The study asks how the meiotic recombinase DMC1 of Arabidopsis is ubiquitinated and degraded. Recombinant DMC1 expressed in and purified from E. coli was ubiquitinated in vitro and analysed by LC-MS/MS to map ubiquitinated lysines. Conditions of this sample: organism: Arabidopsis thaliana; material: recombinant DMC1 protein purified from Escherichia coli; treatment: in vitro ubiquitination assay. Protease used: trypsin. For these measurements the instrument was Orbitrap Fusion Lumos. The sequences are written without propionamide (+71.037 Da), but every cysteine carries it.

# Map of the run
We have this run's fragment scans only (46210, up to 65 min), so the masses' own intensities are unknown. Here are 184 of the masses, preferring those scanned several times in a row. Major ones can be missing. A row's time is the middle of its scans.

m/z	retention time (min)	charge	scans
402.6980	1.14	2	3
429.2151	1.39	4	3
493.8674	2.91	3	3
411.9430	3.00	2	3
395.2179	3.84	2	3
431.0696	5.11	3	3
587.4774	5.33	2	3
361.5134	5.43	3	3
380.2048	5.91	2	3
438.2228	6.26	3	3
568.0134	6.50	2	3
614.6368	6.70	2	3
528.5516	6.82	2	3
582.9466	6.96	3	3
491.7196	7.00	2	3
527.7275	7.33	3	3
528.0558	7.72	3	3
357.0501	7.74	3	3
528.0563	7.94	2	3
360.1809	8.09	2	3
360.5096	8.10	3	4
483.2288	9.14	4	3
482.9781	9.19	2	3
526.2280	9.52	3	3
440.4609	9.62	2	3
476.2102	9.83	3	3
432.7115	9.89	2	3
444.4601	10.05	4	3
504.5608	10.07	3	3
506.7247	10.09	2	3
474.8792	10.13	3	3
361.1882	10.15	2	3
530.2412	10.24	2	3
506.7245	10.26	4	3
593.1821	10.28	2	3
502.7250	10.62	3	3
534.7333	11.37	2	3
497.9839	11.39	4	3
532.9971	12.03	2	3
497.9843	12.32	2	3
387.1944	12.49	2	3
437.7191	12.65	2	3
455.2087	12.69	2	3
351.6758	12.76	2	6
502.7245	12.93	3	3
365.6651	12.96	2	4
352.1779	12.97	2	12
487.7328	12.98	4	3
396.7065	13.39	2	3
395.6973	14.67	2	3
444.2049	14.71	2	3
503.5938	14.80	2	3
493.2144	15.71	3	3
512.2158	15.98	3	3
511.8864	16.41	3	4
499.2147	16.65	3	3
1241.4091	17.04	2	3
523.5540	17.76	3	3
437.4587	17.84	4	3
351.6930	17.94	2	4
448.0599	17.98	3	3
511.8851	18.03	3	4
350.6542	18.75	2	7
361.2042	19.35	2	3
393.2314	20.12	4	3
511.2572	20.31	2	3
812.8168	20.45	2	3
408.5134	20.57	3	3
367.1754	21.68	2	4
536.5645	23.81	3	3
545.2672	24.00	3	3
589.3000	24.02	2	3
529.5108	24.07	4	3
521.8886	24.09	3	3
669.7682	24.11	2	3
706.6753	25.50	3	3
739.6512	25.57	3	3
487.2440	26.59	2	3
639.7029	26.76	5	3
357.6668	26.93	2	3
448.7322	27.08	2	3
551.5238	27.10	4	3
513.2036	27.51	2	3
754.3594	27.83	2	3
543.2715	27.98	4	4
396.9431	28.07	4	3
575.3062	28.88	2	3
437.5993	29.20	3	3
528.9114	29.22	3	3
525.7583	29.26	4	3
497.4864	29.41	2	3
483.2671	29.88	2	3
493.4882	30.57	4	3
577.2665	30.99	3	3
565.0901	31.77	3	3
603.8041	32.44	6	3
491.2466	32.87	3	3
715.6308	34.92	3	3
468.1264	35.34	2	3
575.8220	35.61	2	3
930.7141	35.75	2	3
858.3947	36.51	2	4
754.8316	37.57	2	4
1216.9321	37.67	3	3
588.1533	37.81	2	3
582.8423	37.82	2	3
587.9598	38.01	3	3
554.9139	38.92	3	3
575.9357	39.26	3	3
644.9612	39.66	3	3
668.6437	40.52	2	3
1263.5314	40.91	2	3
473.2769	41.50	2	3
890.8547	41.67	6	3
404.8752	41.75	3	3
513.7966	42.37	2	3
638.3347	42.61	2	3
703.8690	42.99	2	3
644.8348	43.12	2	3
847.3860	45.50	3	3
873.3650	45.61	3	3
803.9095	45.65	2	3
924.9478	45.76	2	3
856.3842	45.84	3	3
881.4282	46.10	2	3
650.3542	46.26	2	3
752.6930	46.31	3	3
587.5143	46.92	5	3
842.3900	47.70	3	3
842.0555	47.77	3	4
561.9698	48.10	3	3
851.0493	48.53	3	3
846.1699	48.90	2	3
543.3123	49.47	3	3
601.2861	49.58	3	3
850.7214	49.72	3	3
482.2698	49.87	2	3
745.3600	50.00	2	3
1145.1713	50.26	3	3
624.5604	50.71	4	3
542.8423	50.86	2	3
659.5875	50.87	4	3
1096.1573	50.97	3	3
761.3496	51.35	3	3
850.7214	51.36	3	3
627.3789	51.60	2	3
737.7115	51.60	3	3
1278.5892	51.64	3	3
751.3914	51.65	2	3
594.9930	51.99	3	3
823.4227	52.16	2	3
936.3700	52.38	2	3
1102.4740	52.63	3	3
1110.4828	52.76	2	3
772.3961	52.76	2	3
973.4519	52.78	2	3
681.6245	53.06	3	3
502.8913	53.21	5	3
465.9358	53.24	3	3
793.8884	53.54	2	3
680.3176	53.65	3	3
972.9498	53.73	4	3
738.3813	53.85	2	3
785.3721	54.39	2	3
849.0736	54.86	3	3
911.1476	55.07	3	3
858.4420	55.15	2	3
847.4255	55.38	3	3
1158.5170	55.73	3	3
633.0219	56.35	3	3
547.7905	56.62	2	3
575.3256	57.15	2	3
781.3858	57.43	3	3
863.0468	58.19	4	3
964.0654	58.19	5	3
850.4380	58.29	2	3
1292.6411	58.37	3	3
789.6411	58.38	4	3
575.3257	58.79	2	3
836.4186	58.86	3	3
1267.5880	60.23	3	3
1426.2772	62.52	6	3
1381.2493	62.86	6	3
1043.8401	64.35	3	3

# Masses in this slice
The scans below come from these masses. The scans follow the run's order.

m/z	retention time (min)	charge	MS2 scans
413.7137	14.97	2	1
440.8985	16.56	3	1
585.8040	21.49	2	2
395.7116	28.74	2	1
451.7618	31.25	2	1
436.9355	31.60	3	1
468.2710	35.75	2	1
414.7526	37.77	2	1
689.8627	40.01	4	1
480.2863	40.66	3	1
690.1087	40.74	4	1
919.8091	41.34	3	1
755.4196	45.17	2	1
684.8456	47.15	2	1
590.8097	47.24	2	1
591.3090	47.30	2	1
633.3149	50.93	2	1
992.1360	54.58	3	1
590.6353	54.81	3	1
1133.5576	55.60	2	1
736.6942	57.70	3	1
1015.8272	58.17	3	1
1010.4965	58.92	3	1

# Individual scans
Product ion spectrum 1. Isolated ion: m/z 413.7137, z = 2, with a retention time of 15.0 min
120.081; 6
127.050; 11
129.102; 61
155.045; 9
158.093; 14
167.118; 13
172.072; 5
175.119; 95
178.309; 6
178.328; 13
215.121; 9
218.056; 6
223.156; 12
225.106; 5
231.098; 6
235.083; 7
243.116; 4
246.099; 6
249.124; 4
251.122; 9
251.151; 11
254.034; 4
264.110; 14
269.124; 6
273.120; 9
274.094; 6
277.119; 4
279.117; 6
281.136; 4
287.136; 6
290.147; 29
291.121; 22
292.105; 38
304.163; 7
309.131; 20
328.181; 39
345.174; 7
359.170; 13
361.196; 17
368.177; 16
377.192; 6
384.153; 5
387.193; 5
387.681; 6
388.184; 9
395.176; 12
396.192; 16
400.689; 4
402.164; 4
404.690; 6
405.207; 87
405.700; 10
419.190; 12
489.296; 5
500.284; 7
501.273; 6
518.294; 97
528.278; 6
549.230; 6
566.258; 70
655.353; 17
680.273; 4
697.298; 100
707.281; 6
Peak identities: 175.119: y1 +R, 304.163: y2 +E, 405.207: y3 +T, 518.294: y4 +L, 655.353: y5 +H, 328.181: y5^2+, 172.072: b2 +GN, 309.131: b3 +H, 158.093: y1-17, 287.136: y2-17, 388.184: y3-17, 500.284: y4-18, 155.045: b2-17, 291.121: b3-18, 292.105: b3-17, 281.136: a3, 223.156: int(HL-28), 231.098: int(TE), 251.151: int(HL)
Sequence: GNHLTER
Chance of being right: 99%

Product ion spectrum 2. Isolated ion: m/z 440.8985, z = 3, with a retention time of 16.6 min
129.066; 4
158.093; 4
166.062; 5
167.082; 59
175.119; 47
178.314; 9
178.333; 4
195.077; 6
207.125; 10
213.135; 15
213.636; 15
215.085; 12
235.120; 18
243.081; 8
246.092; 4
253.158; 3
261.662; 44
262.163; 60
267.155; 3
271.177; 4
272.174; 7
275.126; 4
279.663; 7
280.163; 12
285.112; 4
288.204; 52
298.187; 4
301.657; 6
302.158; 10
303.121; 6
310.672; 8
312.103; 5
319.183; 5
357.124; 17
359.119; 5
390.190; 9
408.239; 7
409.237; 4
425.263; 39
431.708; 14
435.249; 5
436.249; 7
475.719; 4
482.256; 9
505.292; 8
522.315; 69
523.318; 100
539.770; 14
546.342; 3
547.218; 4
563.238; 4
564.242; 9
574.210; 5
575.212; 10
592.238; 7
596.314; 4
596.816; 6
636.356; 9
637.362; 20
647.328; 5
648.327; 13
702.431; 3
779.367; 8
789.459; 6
Peak identities: 546.342: y4, 702.431: y6 +GV, 789.459: y7 +S, 482.256: y8^2+ +C, 539.770: y9^2+ +D, 596.314: y10^2+ +L, 129.066: b2 +GA, 596.816: y10^2+ isotope
Sequence: GALDCSGVKDRK at M+1
Chance of being right: 80%

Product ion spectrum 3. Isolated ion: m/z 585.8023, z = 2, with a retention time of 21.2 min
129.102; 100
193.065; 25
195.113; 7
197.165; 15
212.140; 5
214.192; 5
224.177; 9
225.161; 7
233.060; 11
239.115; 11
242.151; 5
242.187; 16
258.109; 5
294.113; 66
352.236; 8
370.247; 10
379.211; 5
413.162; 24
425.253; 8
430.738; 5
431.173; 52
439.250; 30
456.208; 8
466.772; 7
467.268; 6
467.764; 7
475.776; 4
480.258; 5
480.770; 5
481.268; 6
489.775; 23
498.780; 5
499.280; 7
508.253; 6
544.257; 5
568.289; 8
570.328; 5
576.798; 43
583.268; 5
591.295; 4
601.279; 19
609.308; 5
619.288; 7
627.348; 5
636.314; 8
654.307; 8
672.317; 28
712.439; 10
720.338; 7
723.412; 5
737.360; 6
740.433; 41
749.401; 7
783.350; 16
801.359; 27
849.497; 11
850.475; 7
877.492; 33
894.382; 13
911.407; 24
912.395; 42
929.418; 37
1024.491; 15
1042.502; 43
Peak identities: 193.065: y1 +C, 294.113: y2 +T, 431.173: y3 +H, 544.257: y4 +I, 601.279: y5 +G, 672.317: y6 +A, 801.359: y7 +E, 929.418: y8 +Q, 1042.502: y9 +L, 242.187: b2 +KL, 370.247: b3 +Q, 570.328: b5 +EA, 627.348: b6 +G, 740.433: b7 +I, 877.492: b8 +H, 439.250: b8^2+, 489.775: b9^2+ +T, 413.162: y3-18, 583.268: y5-18, 654.307: y6-18, 783.350: y7-18, 911.407: y8-18, 912.395: y8-17, 456.208: y8-18^2+, 1024.491: y9-18, 224.177: b2-18, 225.161: b2-17, 352.236: b3-18, 723.412: b7-17, 430.738: b8-17^2+, 480.770: b9-18^2+, 214.192: a2, 712.439: a7, 849.497: a8, 576.798: precursor-18^2+, 239.115: int(HT), 242.151: int(LQ), 258.109: int(QE), 379.211: int(AGIH)
Sequence: KLQEAGIHTC
Chance of being right: 99%

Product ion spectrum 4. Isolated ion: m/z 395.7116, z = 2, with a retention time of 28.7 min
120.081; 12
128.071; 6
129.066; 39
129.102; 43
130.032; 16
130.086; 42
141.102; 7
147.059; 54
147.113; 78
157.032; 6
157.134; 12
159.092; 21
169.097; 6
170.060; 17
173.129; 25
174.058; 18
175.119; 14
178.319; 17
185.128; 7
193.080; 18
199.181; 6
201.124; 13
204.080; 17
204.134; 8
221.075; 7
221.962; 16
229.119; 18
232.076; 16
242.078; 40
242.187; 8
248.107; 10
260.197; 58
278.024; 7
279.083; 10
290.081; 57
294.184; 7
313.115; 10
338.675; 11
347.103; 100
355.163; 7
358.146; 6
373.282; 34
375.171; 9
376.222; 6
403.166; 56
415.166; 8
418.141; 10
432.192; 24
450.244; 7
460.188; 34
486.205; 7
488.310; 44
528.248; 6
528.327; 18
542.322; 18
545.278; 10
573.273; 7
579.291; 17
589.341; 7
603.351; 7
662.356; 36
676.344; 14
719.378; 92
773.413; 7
Peak identities: 147.113: y1 +K, 260.197: y2 +L, 373.282: y3 +L, 488.310: y4 +D, 662.356: y5 +C, 719.378: y6 +G, 129.066: b2 +AG, 418.141: b4 +CD, 129.102: y1-18, 130.086: y1-17, 242.187: y2-18, 347.103: int(GCD), 403.166: int(CDL), 460.188: int(GCDL)
Sequence: AGCDLLK
Chance of being right: 99%

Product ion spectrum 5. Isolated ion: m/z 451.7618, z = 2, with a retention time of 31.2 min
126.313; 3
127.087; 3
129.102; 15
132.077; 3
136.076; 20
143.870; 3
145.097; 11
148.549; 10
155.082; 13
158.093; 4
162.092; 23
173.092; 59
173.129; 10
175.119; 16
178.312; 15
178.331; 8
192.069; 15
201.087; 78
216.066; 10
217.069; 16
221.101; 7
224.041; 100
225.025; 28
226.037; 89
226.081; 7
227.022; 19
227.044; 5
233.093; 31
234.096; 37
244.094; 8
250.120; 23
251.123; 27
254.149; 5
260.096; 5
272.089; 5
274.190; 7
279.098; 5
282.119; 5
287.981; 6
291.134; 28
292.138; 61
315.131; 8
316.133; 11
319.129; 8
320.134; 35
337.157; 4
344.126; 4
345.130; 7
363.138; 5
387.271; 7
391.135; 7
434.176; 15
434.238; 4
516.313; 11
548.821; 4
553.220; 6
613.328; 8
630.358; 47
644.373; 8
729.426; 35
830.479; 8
Peak identities: 175.119: y1 +R, 387.271: y3 +VL, 516.313: y4 +E, 630.358: y5 +N, 729.426: y6 +V, 173.092: b2 +TA, 158.093: y1-17, 613.328: y5-17, 155.082: b2-18, 254.149: b3-18, 145.097: a2
Sequence: TAVNEVLR at M+1
Chance of being right: 99%

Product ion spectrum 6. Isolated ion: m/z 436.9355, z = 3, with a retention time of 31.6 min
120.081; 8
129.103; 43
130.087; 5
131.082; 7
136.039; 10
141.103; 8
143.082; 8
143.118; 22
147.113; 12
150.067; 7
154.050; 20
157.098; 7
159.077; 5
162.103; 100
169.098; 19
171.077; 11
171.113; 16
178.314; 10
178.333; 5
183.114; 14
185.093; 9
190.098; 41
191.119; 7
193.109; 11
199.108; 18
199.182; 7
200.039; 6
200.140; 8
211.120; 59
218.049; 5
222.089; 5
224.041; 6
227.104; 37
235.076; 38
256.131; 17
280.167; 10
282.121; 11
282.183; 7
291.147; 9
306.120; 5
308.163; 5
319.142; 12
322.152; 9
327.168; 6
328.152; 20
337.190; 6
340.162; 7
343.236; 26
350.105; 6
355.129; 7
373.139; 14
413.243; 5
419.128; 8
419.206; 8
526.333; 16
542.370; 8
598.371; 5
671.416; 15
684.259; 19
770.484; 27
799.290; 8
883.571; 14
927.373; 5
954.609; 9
Peak identities: 147.113: y1 +K, 343.236: y3 +PV, 542.370: y5 +AK, 671.416: y6 +E, 770.484: y7 +V, 883.571: y8 +I, 954.609: y9 +A, 526.333: y10^2+ +P, 171.113: b2 +VA, 129.103: y1-18, 130.087: y1-17, 337.190: b4-18, 143.118: a2
Sequence: VASPAIVEAKPVK
Chance of being right: 99%

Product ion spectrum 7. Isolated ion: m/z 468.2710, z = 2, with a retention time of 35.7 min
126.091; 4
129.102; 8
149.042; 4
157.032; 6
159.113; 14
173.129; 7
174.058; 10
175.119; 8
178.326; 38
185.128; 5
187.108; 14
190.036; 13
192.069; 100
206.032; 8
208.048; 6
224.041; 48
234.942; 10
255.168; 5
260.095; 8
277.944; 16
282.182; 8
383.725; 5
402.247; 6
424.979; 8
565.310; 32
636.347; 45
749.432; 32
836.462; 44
Peak identities: 175.119: y1 +R, 402.247: y3 +QV, 565.310: y4 +Y, 636.347: y5 +A, 749.432: y6 +L, 836.462: y7 +S, 187.108: b2 +VS, 282.182: b3-18, 159.113: a2
Sequence: VSLAYQVR
Chance of being right: 99%

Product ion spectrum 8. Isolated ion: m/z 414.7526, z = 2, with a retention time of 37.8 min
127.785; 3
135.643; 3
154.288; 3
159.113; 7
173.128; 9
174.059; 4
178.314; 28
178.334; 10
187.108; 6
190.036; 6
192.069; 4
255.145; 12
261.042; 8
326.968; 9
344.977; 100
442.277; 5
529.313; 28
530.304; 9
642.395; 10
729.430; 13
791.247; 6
Peak identities: 442.277: y4, 529.313: y5 +S, 642.395: y6 +I, 729.430: y7 +S, 187.108: b2 +VS, 255.145: y2-17, 159.113: a2
Sequence: VSISGLPR
Chance of being right: 99%

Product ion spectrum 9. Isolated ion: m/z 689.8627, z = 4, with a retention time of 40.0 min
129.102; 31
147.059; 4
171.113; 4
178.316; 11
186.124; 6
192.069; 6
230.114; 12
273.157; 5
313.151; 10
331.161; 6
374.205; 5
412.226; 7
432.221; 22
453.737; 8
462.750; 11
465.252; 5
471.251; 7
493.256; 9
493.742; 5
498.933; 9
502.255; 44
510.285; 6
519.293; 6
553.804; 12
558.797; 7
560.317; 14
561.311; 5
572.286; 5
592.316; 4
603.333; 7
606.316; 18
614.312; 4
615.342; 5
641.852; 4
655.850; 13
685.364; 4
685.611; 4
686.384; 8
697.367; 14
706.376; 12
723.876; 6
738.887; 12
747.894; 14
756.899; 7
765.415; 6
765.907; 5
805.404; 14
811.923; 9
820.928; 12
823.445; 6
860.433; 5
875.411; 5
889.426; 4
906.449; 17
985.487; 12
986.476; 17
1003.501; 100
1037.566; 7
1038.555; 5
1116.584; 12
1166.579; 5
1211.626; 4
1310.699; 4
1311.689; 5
Peak identities: 432.221: y5, 560.317: y6 +K, 805.404: y8 +NM, 906.449: y9 +T, 1003.501: y10 +P, 1116.584: y11 +L, 558.797: y11^2+, 723.876: y14^2+ +TTQ, 860.433: y16^2+ +CV, 273.157: b3 +SGK, 374.205: b4 +T, 615.342: b6 +QL, 686.384: b7 +A, 823.445: b8 +H, 412.226: b8^2+, 462.750: b9^2+ +T, 519.293: b10^2+ +L, 1211.626: b11 +C, 606.316: b11^2+, 1310.699: b12 +V, 655.850: b12^2+, 706.376: b13^2+ +T, 471.251: b13^3+, 756.899: b14^2+ +T, 820.928: b15^2+ +Q, 129.102: y1-18, 186.124: y2-18, 889.426: y9-17, 985.487: y10-18, 986.476: y10-17, 493.742: y10-17^2+, 614.312: y12-17^2+, 510.285: b10-18^2+, 697.367: b13-18^2+, 747.894: b14-18^2+, 811.923: b15-18^2+, 685.364: precursor-18^4+, 685.611: precursor-17^4+, 230.114: int(TQ), 313.151: int(PTN), 331.161: int(TTQ), 572.286: int(PTNMK)
Sequence: SGKTQLAHTLCVTTQLPTNMKGGNGK
Chance of being right: 98%

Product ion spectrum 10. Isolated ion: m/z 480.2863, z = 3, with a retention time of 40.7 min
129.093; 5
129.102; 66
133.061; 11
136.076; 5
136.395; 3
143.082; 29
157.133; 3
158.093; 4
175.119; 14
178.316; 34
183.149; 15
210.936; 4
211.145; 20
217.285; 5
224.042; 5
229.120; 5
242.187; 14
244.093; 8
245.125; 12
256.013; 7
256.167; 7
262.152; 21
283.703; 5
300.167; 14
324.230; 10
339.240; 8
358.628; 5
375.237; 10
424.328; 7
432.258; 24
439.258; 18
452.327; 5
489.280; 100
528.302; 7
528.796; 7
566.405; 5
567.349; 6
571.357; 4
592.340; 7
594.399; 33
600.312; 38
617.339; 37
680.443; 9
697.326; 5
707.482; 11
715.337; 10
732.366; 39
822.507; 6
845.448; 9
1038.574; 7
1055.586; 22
Peak identities: 175.119: y1 +R, 262.152: y2 +S, 375.237: y3 +L, 432.258: y4 +G, 489.280: y5 +G, 617.339: y6 +Q, 732.366: y7 +D, 845.448: y8 +I, 1055.586: y10 +PL, 528.302: y10^2+, 592.340: y11^2+ +K, 143.082: b2 +AA, 256.167: b3 +L, 594.399: b6 +KPL, 707.482: b7 +I, 822.507: b8 +D, 158.093: y1-17, 245.125: y2-17, 600.312: y6-17, 300.167: y6-18^2+, 715.337: y7-17, 566.405: a6, 183.149: int(PL-28), 211.145: int(PL), 229.120: int(ID), 242.187: int(LK), 244.093: int(DQ), 324.230: int(PLI), 339.240: int(LKP), 439.258: int(PLID), 452.327: int(LKPL)
Sequence: AALKPLIDQGGLSR
Chance of being right: 99%

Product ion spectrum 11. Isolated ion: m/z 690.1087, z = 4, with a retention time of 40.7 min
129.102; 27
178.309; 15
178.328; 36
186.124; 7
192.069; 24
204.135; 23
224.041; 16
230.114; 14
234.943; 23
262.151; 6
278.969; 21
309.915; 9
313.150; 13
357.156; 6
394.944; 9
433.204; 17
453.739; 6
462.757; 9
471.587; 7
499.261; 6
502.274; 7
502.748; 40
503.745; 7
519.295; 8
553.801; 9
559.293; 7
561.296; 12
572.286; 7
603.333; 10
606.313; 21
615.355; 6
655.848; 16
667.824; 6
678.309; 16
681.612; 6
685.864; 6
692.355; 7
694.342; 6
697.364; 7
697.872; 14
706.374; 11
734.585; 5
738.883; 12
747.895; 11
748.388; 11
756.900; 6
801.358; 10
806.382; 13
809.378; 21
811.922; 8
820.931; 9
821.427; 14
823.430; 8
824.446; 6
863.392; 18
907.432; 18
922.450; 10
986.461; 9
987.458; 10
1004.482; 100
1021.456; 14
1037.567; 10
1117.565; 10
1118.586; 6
Relative to scan 9, this peptide measures about 0.98 Da heavier. Shared peaks include scan 9's b8, b9^2+, b10^2+, b11^2+, b12^2+, b13^2+, b14^2+ and b15^2+. Shifted by that mass: that scan's y5 to 433.204, y6 to 561.296, y8 to 806.382, y9 to 907.432, y10 to 1004.482.
Peak identities: 204.135: y2 +GK, 433.204: y5 +GGN[+0.9840], 561.296: y6 +K, 806.382: y8 +NM, 907.432: y9 +T, 1004.482: y10 +P, 502.748: y10^2+, 1117.565: y11 +L, 559.293: y11^2+, 615.355: b6, 823.430: b8 +AH, 462.757: b9^2+ +T, 1037.567: b10 +L, 519.295: b10^2+, 606.313: b11^2+ +C, 655.848: b12^2+ +V, 706.374: b13^2+ +T, 756.900: b14^2+ +T, 820.931: b15^2+ +Q, 129.102: y1-18, 186.124: y2-18, 986.461: y10-18, 987.458: y10-17, 453.739: b9-18^2+, 697.364: b13-18^2+, 697.872: b13-17^2+, 747.895: b14-18^2+, 748.388: b14-17^2+, 811.922: b15-18^2+, 230.114: int(TQ), 313.150: int(PTN), 572.286: int(PTNMK), 821.427: b15^2+ isotope
Sequence: SGKTQLAHTLCVTTQLPTNMKGGN[+0.9840]GK
Chance of being right: 95%

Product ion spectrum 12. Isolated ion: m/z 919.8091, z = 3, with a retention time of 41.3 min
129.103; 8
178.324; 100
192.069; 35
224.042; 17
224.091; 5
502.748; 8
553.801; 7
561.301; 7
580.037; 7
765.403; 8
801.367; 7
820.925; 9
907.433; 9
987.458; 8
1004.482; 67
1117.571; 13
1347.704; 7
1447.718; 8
Peak identities: 561.301: y6, 907.433: y9 +TNM, 1004.482: y10 +P, 502.748: y10^2+, 1117.571: y11 +L, 1447.718: y14 +TTQ, 820.925: b15^2+, 129.103: y1-18, 987.458: y10-17
Sequence: SGKTQLAHTLCVTTQLPTNMKGGN[+0.9840]GK
Chance of being right: 50%

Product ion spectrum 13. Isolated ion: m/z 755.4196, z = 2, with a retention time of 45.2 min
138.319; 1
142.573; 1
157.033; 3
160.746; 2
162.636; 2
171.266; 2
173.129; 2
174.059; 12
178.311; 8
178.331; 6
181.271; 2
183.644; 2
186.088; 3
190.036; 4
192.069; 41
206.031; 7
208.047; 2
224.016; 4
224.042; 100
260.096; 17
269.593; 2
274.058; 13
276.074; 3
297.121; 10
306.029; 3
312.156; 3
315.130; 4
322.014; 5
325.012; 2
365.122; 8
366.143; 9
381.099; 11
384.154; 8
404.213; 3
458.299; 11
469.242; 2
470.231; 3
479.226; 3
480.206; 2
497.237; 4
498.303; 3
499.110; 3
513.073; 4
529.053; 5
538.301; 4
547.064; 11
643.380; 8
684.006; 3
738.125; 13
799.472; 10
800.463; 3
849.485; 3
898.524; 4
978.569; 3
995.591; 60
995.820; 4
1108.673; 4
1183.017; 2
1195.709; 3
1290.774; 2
Peak identities: 458.299: y4, 643.380: y6 +GQ, 799.472: y8 +GV, 995.591: y10 +PV, 498.303: y10^2+, 1108.673: y11 +L, 1195.709: y12 +S, 315.130: b3 +EGQ, 978.569: y10-17, 297.121: b3-18, 384.154: b4-18, 497.237: b5-18, 538.301: int(PVGVGQ)
Sequence: EGQSLPVGVGQPTLK
Chance of being right: 99%

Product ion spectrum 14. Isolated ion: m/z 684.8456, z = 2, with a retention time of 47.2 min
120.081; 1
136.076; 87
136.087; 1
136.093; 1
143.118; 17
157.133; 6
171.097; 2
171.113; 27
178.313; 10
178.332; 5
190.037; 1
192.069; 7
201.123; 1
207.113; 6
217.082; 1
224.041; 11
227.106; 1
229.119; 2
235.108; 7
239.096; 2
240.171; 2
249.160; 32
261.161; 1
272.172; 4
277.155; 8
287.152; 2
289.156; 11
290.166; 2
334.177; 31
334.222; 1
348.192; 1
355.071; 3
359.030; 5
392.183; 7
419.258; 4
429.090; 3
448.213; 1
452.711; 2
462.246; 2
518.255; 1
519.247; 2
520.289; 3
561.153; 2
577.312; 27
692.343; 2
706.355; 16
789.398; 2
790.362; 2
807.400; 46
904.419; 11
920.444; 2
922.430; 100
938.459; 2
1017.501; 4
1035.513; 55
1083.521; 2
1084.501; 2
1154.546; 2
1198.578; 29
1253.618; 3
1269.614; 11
Peak identities: 272.172: y2 +RP, 520.289: y4 +TF, 577.312: y5 +G, 706.355: y6 +E, 807.400: y7 +T, 922.430: y8 +D, 1035.513: y9 +I, 518.255: y9^2+, 1198.578: y10 +Y, 1269.614: y11 +A, 171.113: b2 +VA, 334.177: b3 +Y, 1253.618: b11, 789.398: y7-18, 904.419: y8-18, 452.711: y8-18^2+, 1017.501: y9-18, 143.118: a2, 201.123: int(ID-28), 207.113: int(AY-28), 217.082: int(DT), 229.119: int(ID), 235.108: int(AY), 249.160: int(YI-28), 277.155: int(YI), 348.192: int(AYI), 392.183: int(YID), 462.246: int(GTFR), 120.081: immonium F, 136.076: immonium Y
Sequence: VAYIDTEGTFRP
Chance of being right: 99%

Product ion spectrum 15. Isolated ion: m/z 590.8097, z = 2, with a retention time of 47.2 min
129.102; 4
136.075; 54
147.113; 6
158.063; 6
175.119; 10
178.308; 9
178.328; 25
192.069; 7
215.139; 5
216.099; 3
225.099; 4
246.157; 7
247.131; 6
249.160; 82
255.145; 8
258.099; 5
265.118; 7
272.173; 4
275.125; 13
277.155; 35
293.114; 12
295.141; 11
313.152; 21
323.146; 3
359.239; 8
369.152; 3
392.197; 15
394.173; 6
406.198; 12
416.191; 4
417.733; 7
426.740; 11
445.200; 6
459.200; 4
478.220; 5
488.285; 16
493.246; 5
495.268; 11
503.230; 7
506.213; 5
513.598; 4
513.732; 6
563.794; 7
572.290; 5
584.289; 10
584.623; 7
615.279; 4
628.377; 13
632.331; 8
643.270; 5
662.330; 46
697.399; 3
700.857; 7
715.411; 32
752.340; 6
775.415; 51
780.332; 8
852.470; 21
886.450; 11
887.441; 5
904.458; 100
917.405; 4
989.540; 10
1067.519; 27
Peak identities: 175.119: y1 +R, 246.157: y2 +A, 359.239: y3 +I, 488.285: y4 +E, 662.330: y5 +C, 775.415: y6 +L, 904.458: y7 +E, 1067.519: y8 +Y, 277.155: b2 +LY, 406.198: b3 +E, 886.450: y7-18, 249.160: a2, 265.118: int(YE-28), 293.114: int(YE), 136.075: immonium Y
Sequence: LYELCEIAR
Chance of being right: 99%

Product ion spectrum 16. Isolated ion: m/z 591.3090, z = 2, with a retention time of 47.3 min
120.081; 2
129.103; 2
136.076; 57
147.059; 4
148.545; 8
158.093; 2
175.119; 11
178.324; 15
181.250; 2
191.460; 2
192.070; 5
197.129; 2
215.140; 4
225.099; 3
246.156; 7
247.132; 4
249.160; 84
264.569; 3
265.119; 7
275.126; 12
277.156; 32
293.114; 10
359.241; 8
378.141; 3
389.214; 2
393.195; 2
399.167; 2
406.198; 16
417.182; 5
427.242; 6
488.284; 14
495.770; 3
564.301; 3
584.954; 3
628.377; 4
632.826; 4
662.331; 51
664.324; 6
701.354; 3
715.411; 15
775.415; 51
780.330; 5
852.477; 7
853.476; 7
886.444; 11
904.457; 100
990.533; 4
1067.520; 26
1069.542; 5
Peak identities: 175.119: y1 +R, 246.156: y2 +A, 359.241: y3 +I, 488.284: y4 +E, 662.331: y5 +C, 775.415: y6 +L, 904.457: y7 +E, 1067.520: y8 +Y, 277.156: b2 +LY, 406.198: b3 +E, 158.093: y1-17, 886.444: y7-18, 249.160: a2, 265.119: int(YE-28), 293.114: int(YE), 417.182: int(ELC), 136.076: immonium Y
Sequence: LYELCEIAR at M+1
Chance of being right: 99%

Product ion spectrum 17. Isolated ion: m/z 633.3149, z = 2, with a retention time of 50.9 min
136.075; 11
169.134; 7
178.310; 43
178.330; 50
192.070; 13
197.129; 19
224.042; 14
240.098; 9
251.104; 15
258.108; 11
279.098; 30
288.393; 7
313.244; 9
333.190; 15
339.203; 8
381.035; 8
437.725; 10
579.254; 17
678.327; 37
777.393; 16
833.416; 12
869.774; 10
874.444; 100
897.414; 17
Peak identities: 333.190: y3 +SAR, 579.254: y5 +MD, 678.327: y6 +V, 777.393: y7 +V, 874.444: y8 +P, 437.725: y8^2+, 279.098: b2 +YD, 251.104: a2, 169.134: int(PV-28), 197.129: int(PV), 136.075: immonium Y
Sequence: YDIPVVMDSAR
Chance of being right: 99%

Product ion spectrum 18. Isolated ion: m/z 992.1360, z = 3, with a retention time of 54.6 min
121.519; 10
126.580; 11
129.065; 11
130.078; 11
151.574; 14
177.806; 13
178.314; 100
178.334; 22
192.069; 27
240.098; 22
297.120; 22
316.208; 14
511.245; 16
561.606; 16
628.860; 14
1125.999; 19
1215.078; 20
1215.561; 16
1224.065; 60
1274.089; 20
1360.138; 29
Peak identities: none made
Sequence: unassigned

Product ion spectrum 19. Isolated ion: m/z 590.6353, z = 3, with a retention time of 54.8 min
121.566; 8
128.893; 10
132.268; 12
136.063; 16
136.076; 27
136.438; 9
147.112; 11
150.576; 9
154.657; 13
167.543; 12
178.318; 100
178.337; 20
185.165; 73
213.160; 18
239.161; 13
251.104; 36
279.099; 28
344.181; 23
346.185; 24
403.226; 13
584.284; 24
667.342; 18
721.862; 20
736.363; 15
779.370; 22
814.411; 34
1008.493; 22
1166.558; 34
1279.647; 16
Peak identities: 667.342: y5, 814.411: y6 +F, 1008.493: y8 +GH, 1166.558: y10 +SA, 1279.647: y11 +L, 721.862: y12^2+ +Y, 779.370: y13^2+ +D, 213.160: b2 +LV, 185.165: a2, 251.104: int(DY-28), 279.099: int(DY), 136.076: immonium Y
Sequence: LVDYLSAGHFSIYER
Chance of being right: 99%

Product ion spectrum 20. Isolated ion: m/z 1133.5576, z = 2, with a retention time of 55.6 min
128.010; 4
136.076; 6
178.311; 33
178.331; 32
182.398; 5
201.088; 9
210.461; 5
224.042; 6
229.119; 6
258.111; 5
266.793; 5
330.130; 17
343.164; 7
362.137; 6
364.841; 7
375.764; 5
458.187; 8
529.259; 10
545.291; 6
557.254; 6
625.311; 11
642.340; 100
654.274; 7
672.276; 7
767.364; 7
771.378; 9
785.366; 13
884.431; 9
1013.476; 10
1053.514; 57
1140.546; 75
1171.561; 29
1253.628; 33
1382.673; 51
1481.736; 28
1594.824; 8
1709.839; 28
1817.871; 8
Peak identities: 545.291: y4, 642.340: y5 +P, 771.378: y6 +E, 1053.514: y9 +PNA, 1140.546: y10 +S, 1253.628: y11 +I, 1382.673: y12 +E, 1481.736: y13 +V, 1594.824: y14 +L, 1709.839: y15 +D, 201.088: b2 +AE, 330.130: b3 +E, 458.187: b5 +AG, 557.254: b6 +V, 672.276: b7 +D, 785.366: b8 +L, 884.431: b9 +V, 1013.476: b10 +E, 625.311: y5-17, 654.274: b7-18, 767.364: b8-18, 529.259: a6, 229.119: int(DL)
Sequence: AEEAGVDLVEISPNAEPPVCR
Chance of being right: 99%

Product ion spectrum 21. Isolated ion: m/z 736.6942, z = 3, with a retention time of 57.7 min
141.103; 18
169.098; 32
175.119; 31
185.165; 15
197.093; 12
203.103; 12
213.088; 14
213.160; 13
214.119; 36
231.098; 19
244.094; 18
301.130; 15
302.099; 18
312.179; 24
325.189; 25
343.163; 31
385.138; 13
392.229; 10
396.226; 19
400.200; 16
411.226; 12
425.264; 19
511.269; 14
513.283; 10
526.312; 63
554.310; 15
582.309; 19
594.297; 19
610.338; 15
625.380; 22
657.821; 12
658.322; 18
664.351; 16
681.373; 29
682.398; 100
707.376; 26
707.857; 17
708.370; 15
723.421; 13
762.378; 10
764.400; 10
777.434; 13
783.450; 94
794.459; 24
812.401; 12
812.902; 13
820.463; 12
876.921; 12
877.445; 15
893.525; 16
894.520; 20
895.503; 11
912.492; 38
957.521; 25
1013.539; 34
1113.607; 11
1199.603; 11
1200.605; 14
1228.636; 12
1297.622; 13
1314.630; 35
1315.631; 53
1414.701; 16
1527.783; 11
Peak identities: 594.297: y5, 707.376: y6 +I, 820.463: y7 +L, 957.521: y8 +H, 1113.607: y10 +GV, 1228.636: y11 +D, 812.401: y14^2+ +TYM, 876.921: y15^2+ +E, 214.119: b2 +VN, 343.163: b3 +E, 197.093: b2-17, 812.902: y14^2+ isotope
Sequence: VNEIETYMDGVHLICTTAK
Chance of being right: 99%
Likely also present: APLNWVLVNGETETGVTLHR [z=3] - 169.098: b2, 175.119: y1, 312.179: y2, 396.226: b4, 425.264: y3, 526.312: y4, 582.309: b5, 625.380: y5, 681.373: b6, 682.398: y6, 783.450: y7, 794.459: b7, 893.525: b8, 912.492: y8, 1013.539: y9, 1199.603: y11

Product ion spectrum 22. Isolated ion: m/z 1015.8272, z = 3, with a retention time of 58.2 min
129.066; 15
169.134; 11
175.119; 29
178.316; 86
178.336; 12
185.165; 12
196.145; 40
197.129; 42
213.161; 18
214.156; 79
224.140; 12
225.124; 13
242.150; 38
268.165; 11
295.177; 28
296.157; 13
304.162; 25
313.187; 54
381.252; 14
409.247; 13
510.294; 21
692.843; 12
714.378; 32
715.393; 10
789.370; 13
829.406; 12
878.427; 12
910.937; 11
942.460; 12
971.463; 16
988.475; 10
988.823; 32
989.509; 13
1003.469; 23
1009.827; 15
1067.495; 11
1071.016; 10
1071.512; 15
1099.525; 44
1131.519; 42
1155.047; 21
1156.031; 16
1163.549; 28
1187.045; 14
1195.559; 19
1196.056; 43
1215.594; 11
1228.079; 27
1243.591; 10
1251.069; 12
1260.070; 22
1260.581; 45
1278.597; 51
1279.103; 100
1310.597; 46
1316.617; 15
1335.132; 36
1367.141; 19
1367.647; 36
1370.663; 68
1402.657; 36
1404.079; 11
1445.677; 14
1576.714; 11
Peak identities: 175.119: y1 +R, 304.162: y2 +E, 789.370: y12^2+, 1003.469: y15^2+ +WLE, 1067.495: y16^2+ +Q, 1131.519: y18^2+ +GA, 1195.559: y19^2+ +Q, 1260.070: y20^2+ +E, 1310.597: y21^2+ +T, 1367.141: y22^2+ +L, 1402.657: y23^2+ +A, 242.150: b2 +QI, 313.187: b3 +A, 1316.617: y10-18, 971.463: y15-64^2+, 1099.525: y18-64^2+, 1163.549: y19-64^2+, 1187.045: y19-17^2+, 1228.079: y20-64^2+, 1251.069: y20-18^2+, 1278.597: y21-64^2+, 1370.663: y23-64^2+, 224.140: b2-18, 225.124: b2-17, 295.177: b3-18, 296.157: b3-17, 409.247: b4-17, 510.294: b5-17, 214.156: a2, 1009.827: precursor-18^3+, 1196.056: y19^2+ isotope, 1260.581: y20^2+ isotope, 1279.103: y21-64^2+ isotope, 1367.647: y22^2+ isotope
Sequence: QIALTEQGAQWLEENREQVEM[+15.9949]IEER
Chance of being right: 90%

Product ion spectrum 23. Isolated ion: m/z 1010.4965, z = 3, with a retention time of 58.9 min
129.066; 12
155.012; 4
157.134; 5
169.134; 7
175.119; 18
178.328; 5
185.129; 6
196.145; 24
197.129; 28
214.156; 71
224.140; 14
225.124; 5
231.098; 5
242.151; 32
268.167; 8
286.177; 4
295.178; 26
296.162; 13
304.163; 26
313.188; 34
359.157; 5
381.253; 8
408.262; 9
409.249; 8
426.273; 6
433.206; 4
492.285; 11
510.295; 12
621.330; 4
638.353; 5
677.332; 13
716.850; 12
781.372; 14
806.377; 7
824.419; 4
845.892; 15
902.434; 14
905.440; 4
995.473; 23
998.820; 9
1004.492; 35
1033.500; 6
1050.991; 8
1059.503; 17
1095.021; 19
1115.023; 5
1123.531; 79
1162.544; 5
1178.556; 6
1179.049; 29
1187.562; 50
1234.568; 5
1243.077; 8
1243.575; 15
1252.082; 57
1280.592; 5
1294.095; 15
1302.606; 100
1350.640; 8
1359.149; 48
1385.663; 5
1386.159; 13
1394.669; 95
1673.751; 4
Relative to scan 22, the neutral mass is about 15.99 Da lighter. Recurring here: that scan's b2, b3, y1 and y2. Shifted by that mass, divided by the ion's charge: scan 22's y12^2+ to 781.372, y15^2+ to 995.473, y16^2+ to 1059.503, y18^2+ to 1123.531, y19^2+ to 1187.562.
Peak identities: 175.119: y1 +R, 304.163: y2 +E, 433.206: y3 +E, 677.332: y5 +MI, 806.377: y6 +E, 905.440: y7 +V, 1033.500: y8 +Q, 1162.544: y9 +E, 716.850: y11^2+ +NR, 781.372: y12^2+ +E, 845.892: y13^2+ +E, 902.434: y14^2+ +L, 995.473: y15^2+ +W, 1059.503: y16^2+ +Q, 1095.021: y17^2+ +A, 1123.531: y18^2+ +G, 1187.562: y19^2+ +Q, 1252.082: y20^2+ +E, 1302.606: y21^2+ +T, 1359.149: y22^2+ +L, 1394.669: y23^2+ +A, 242.151: b2 +QI, 313.188: b3 +A, 426.273: b4 +L, 1673.751: y13-17, 1050.991: y16-17^2+, 1115.023: y18-17^2+, 1178.556: y19-18^2+, 1179.049: y19-17^2+, 1243.077: y20-18^2+, 1243.575: y20-17^2+, 1294.095: y21-17^2+, 1350.640: y22-17^2+, 1385.663: y23-18^2+, 1386.159: y23-17^2+, 224.140: b2-18, 225.124: b2-17, 295.178: b3-18, 296.162: b3-17, 408.262: b4-18, 409.249: b4-17, 510.295: b5-17, 638.353: b6-18, 824.419: b8-17, 214.156: a2, 1004.492: precursor-18^3+, 129.066: int(GA), 157.134: int(IA-28), 185.129: int(IA), 231.098: int(TE), 268.167: int(ALT-18), 286.177: int(ALT), 359.157: int(TEQ)
Sequence: QIALTEQGAQWLEENREQVEMIEER
Chance of being right: 99%

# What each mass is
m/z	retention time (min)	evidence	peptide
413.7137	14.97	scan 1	GNHLTER
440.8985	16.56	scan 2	GALDCSGVKDRK at M+1 (uncertain)
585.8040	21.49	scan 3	KLQEAGIHTC
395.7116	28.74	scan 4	AGCDLLK
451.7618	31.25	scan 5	TAVNEVLR at M+1
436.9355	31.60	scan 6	VASPAIVEAKPVK
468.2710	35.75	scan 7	VSLAYQVR
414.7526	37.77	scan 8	VSISGLPR
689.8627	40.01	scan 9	SGKTQLAHTLCVTTQLPTNMKGGNGK
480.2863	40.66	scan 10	AALKPLIDQGGLSR
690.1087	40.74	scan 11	SGKTQLAHTLCVTTQLPTNMKGGN[+0.9840]GK
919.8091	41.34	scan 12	SGKTQLAHTLCVTTQLPTNMKGGN[+0.9840]GK (only a guess)
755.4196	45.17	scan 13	EGQSLPVGVGQPTLK
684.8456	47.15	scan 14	VAYIDTEGTFRP
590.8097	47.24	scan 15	LYELCEIAR
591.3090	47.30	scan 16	LYELCEIAR at M+1
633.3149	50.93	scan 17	YDIPVVMDSAR
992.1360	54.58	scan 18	unassigned
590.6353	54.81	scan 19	LVDYLSAGHFSIYER
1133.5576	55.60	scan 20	AEEAGVDLVEISPNAEPPVCR
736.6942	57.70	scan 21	VNEIETYMDGVHLICTTAK
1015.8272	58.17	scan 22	QIALTEQGAQWLEENREQVEM[+15.9949]IEER
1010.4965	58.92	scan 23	QIALTEQGAQWLEENREQVEMIEER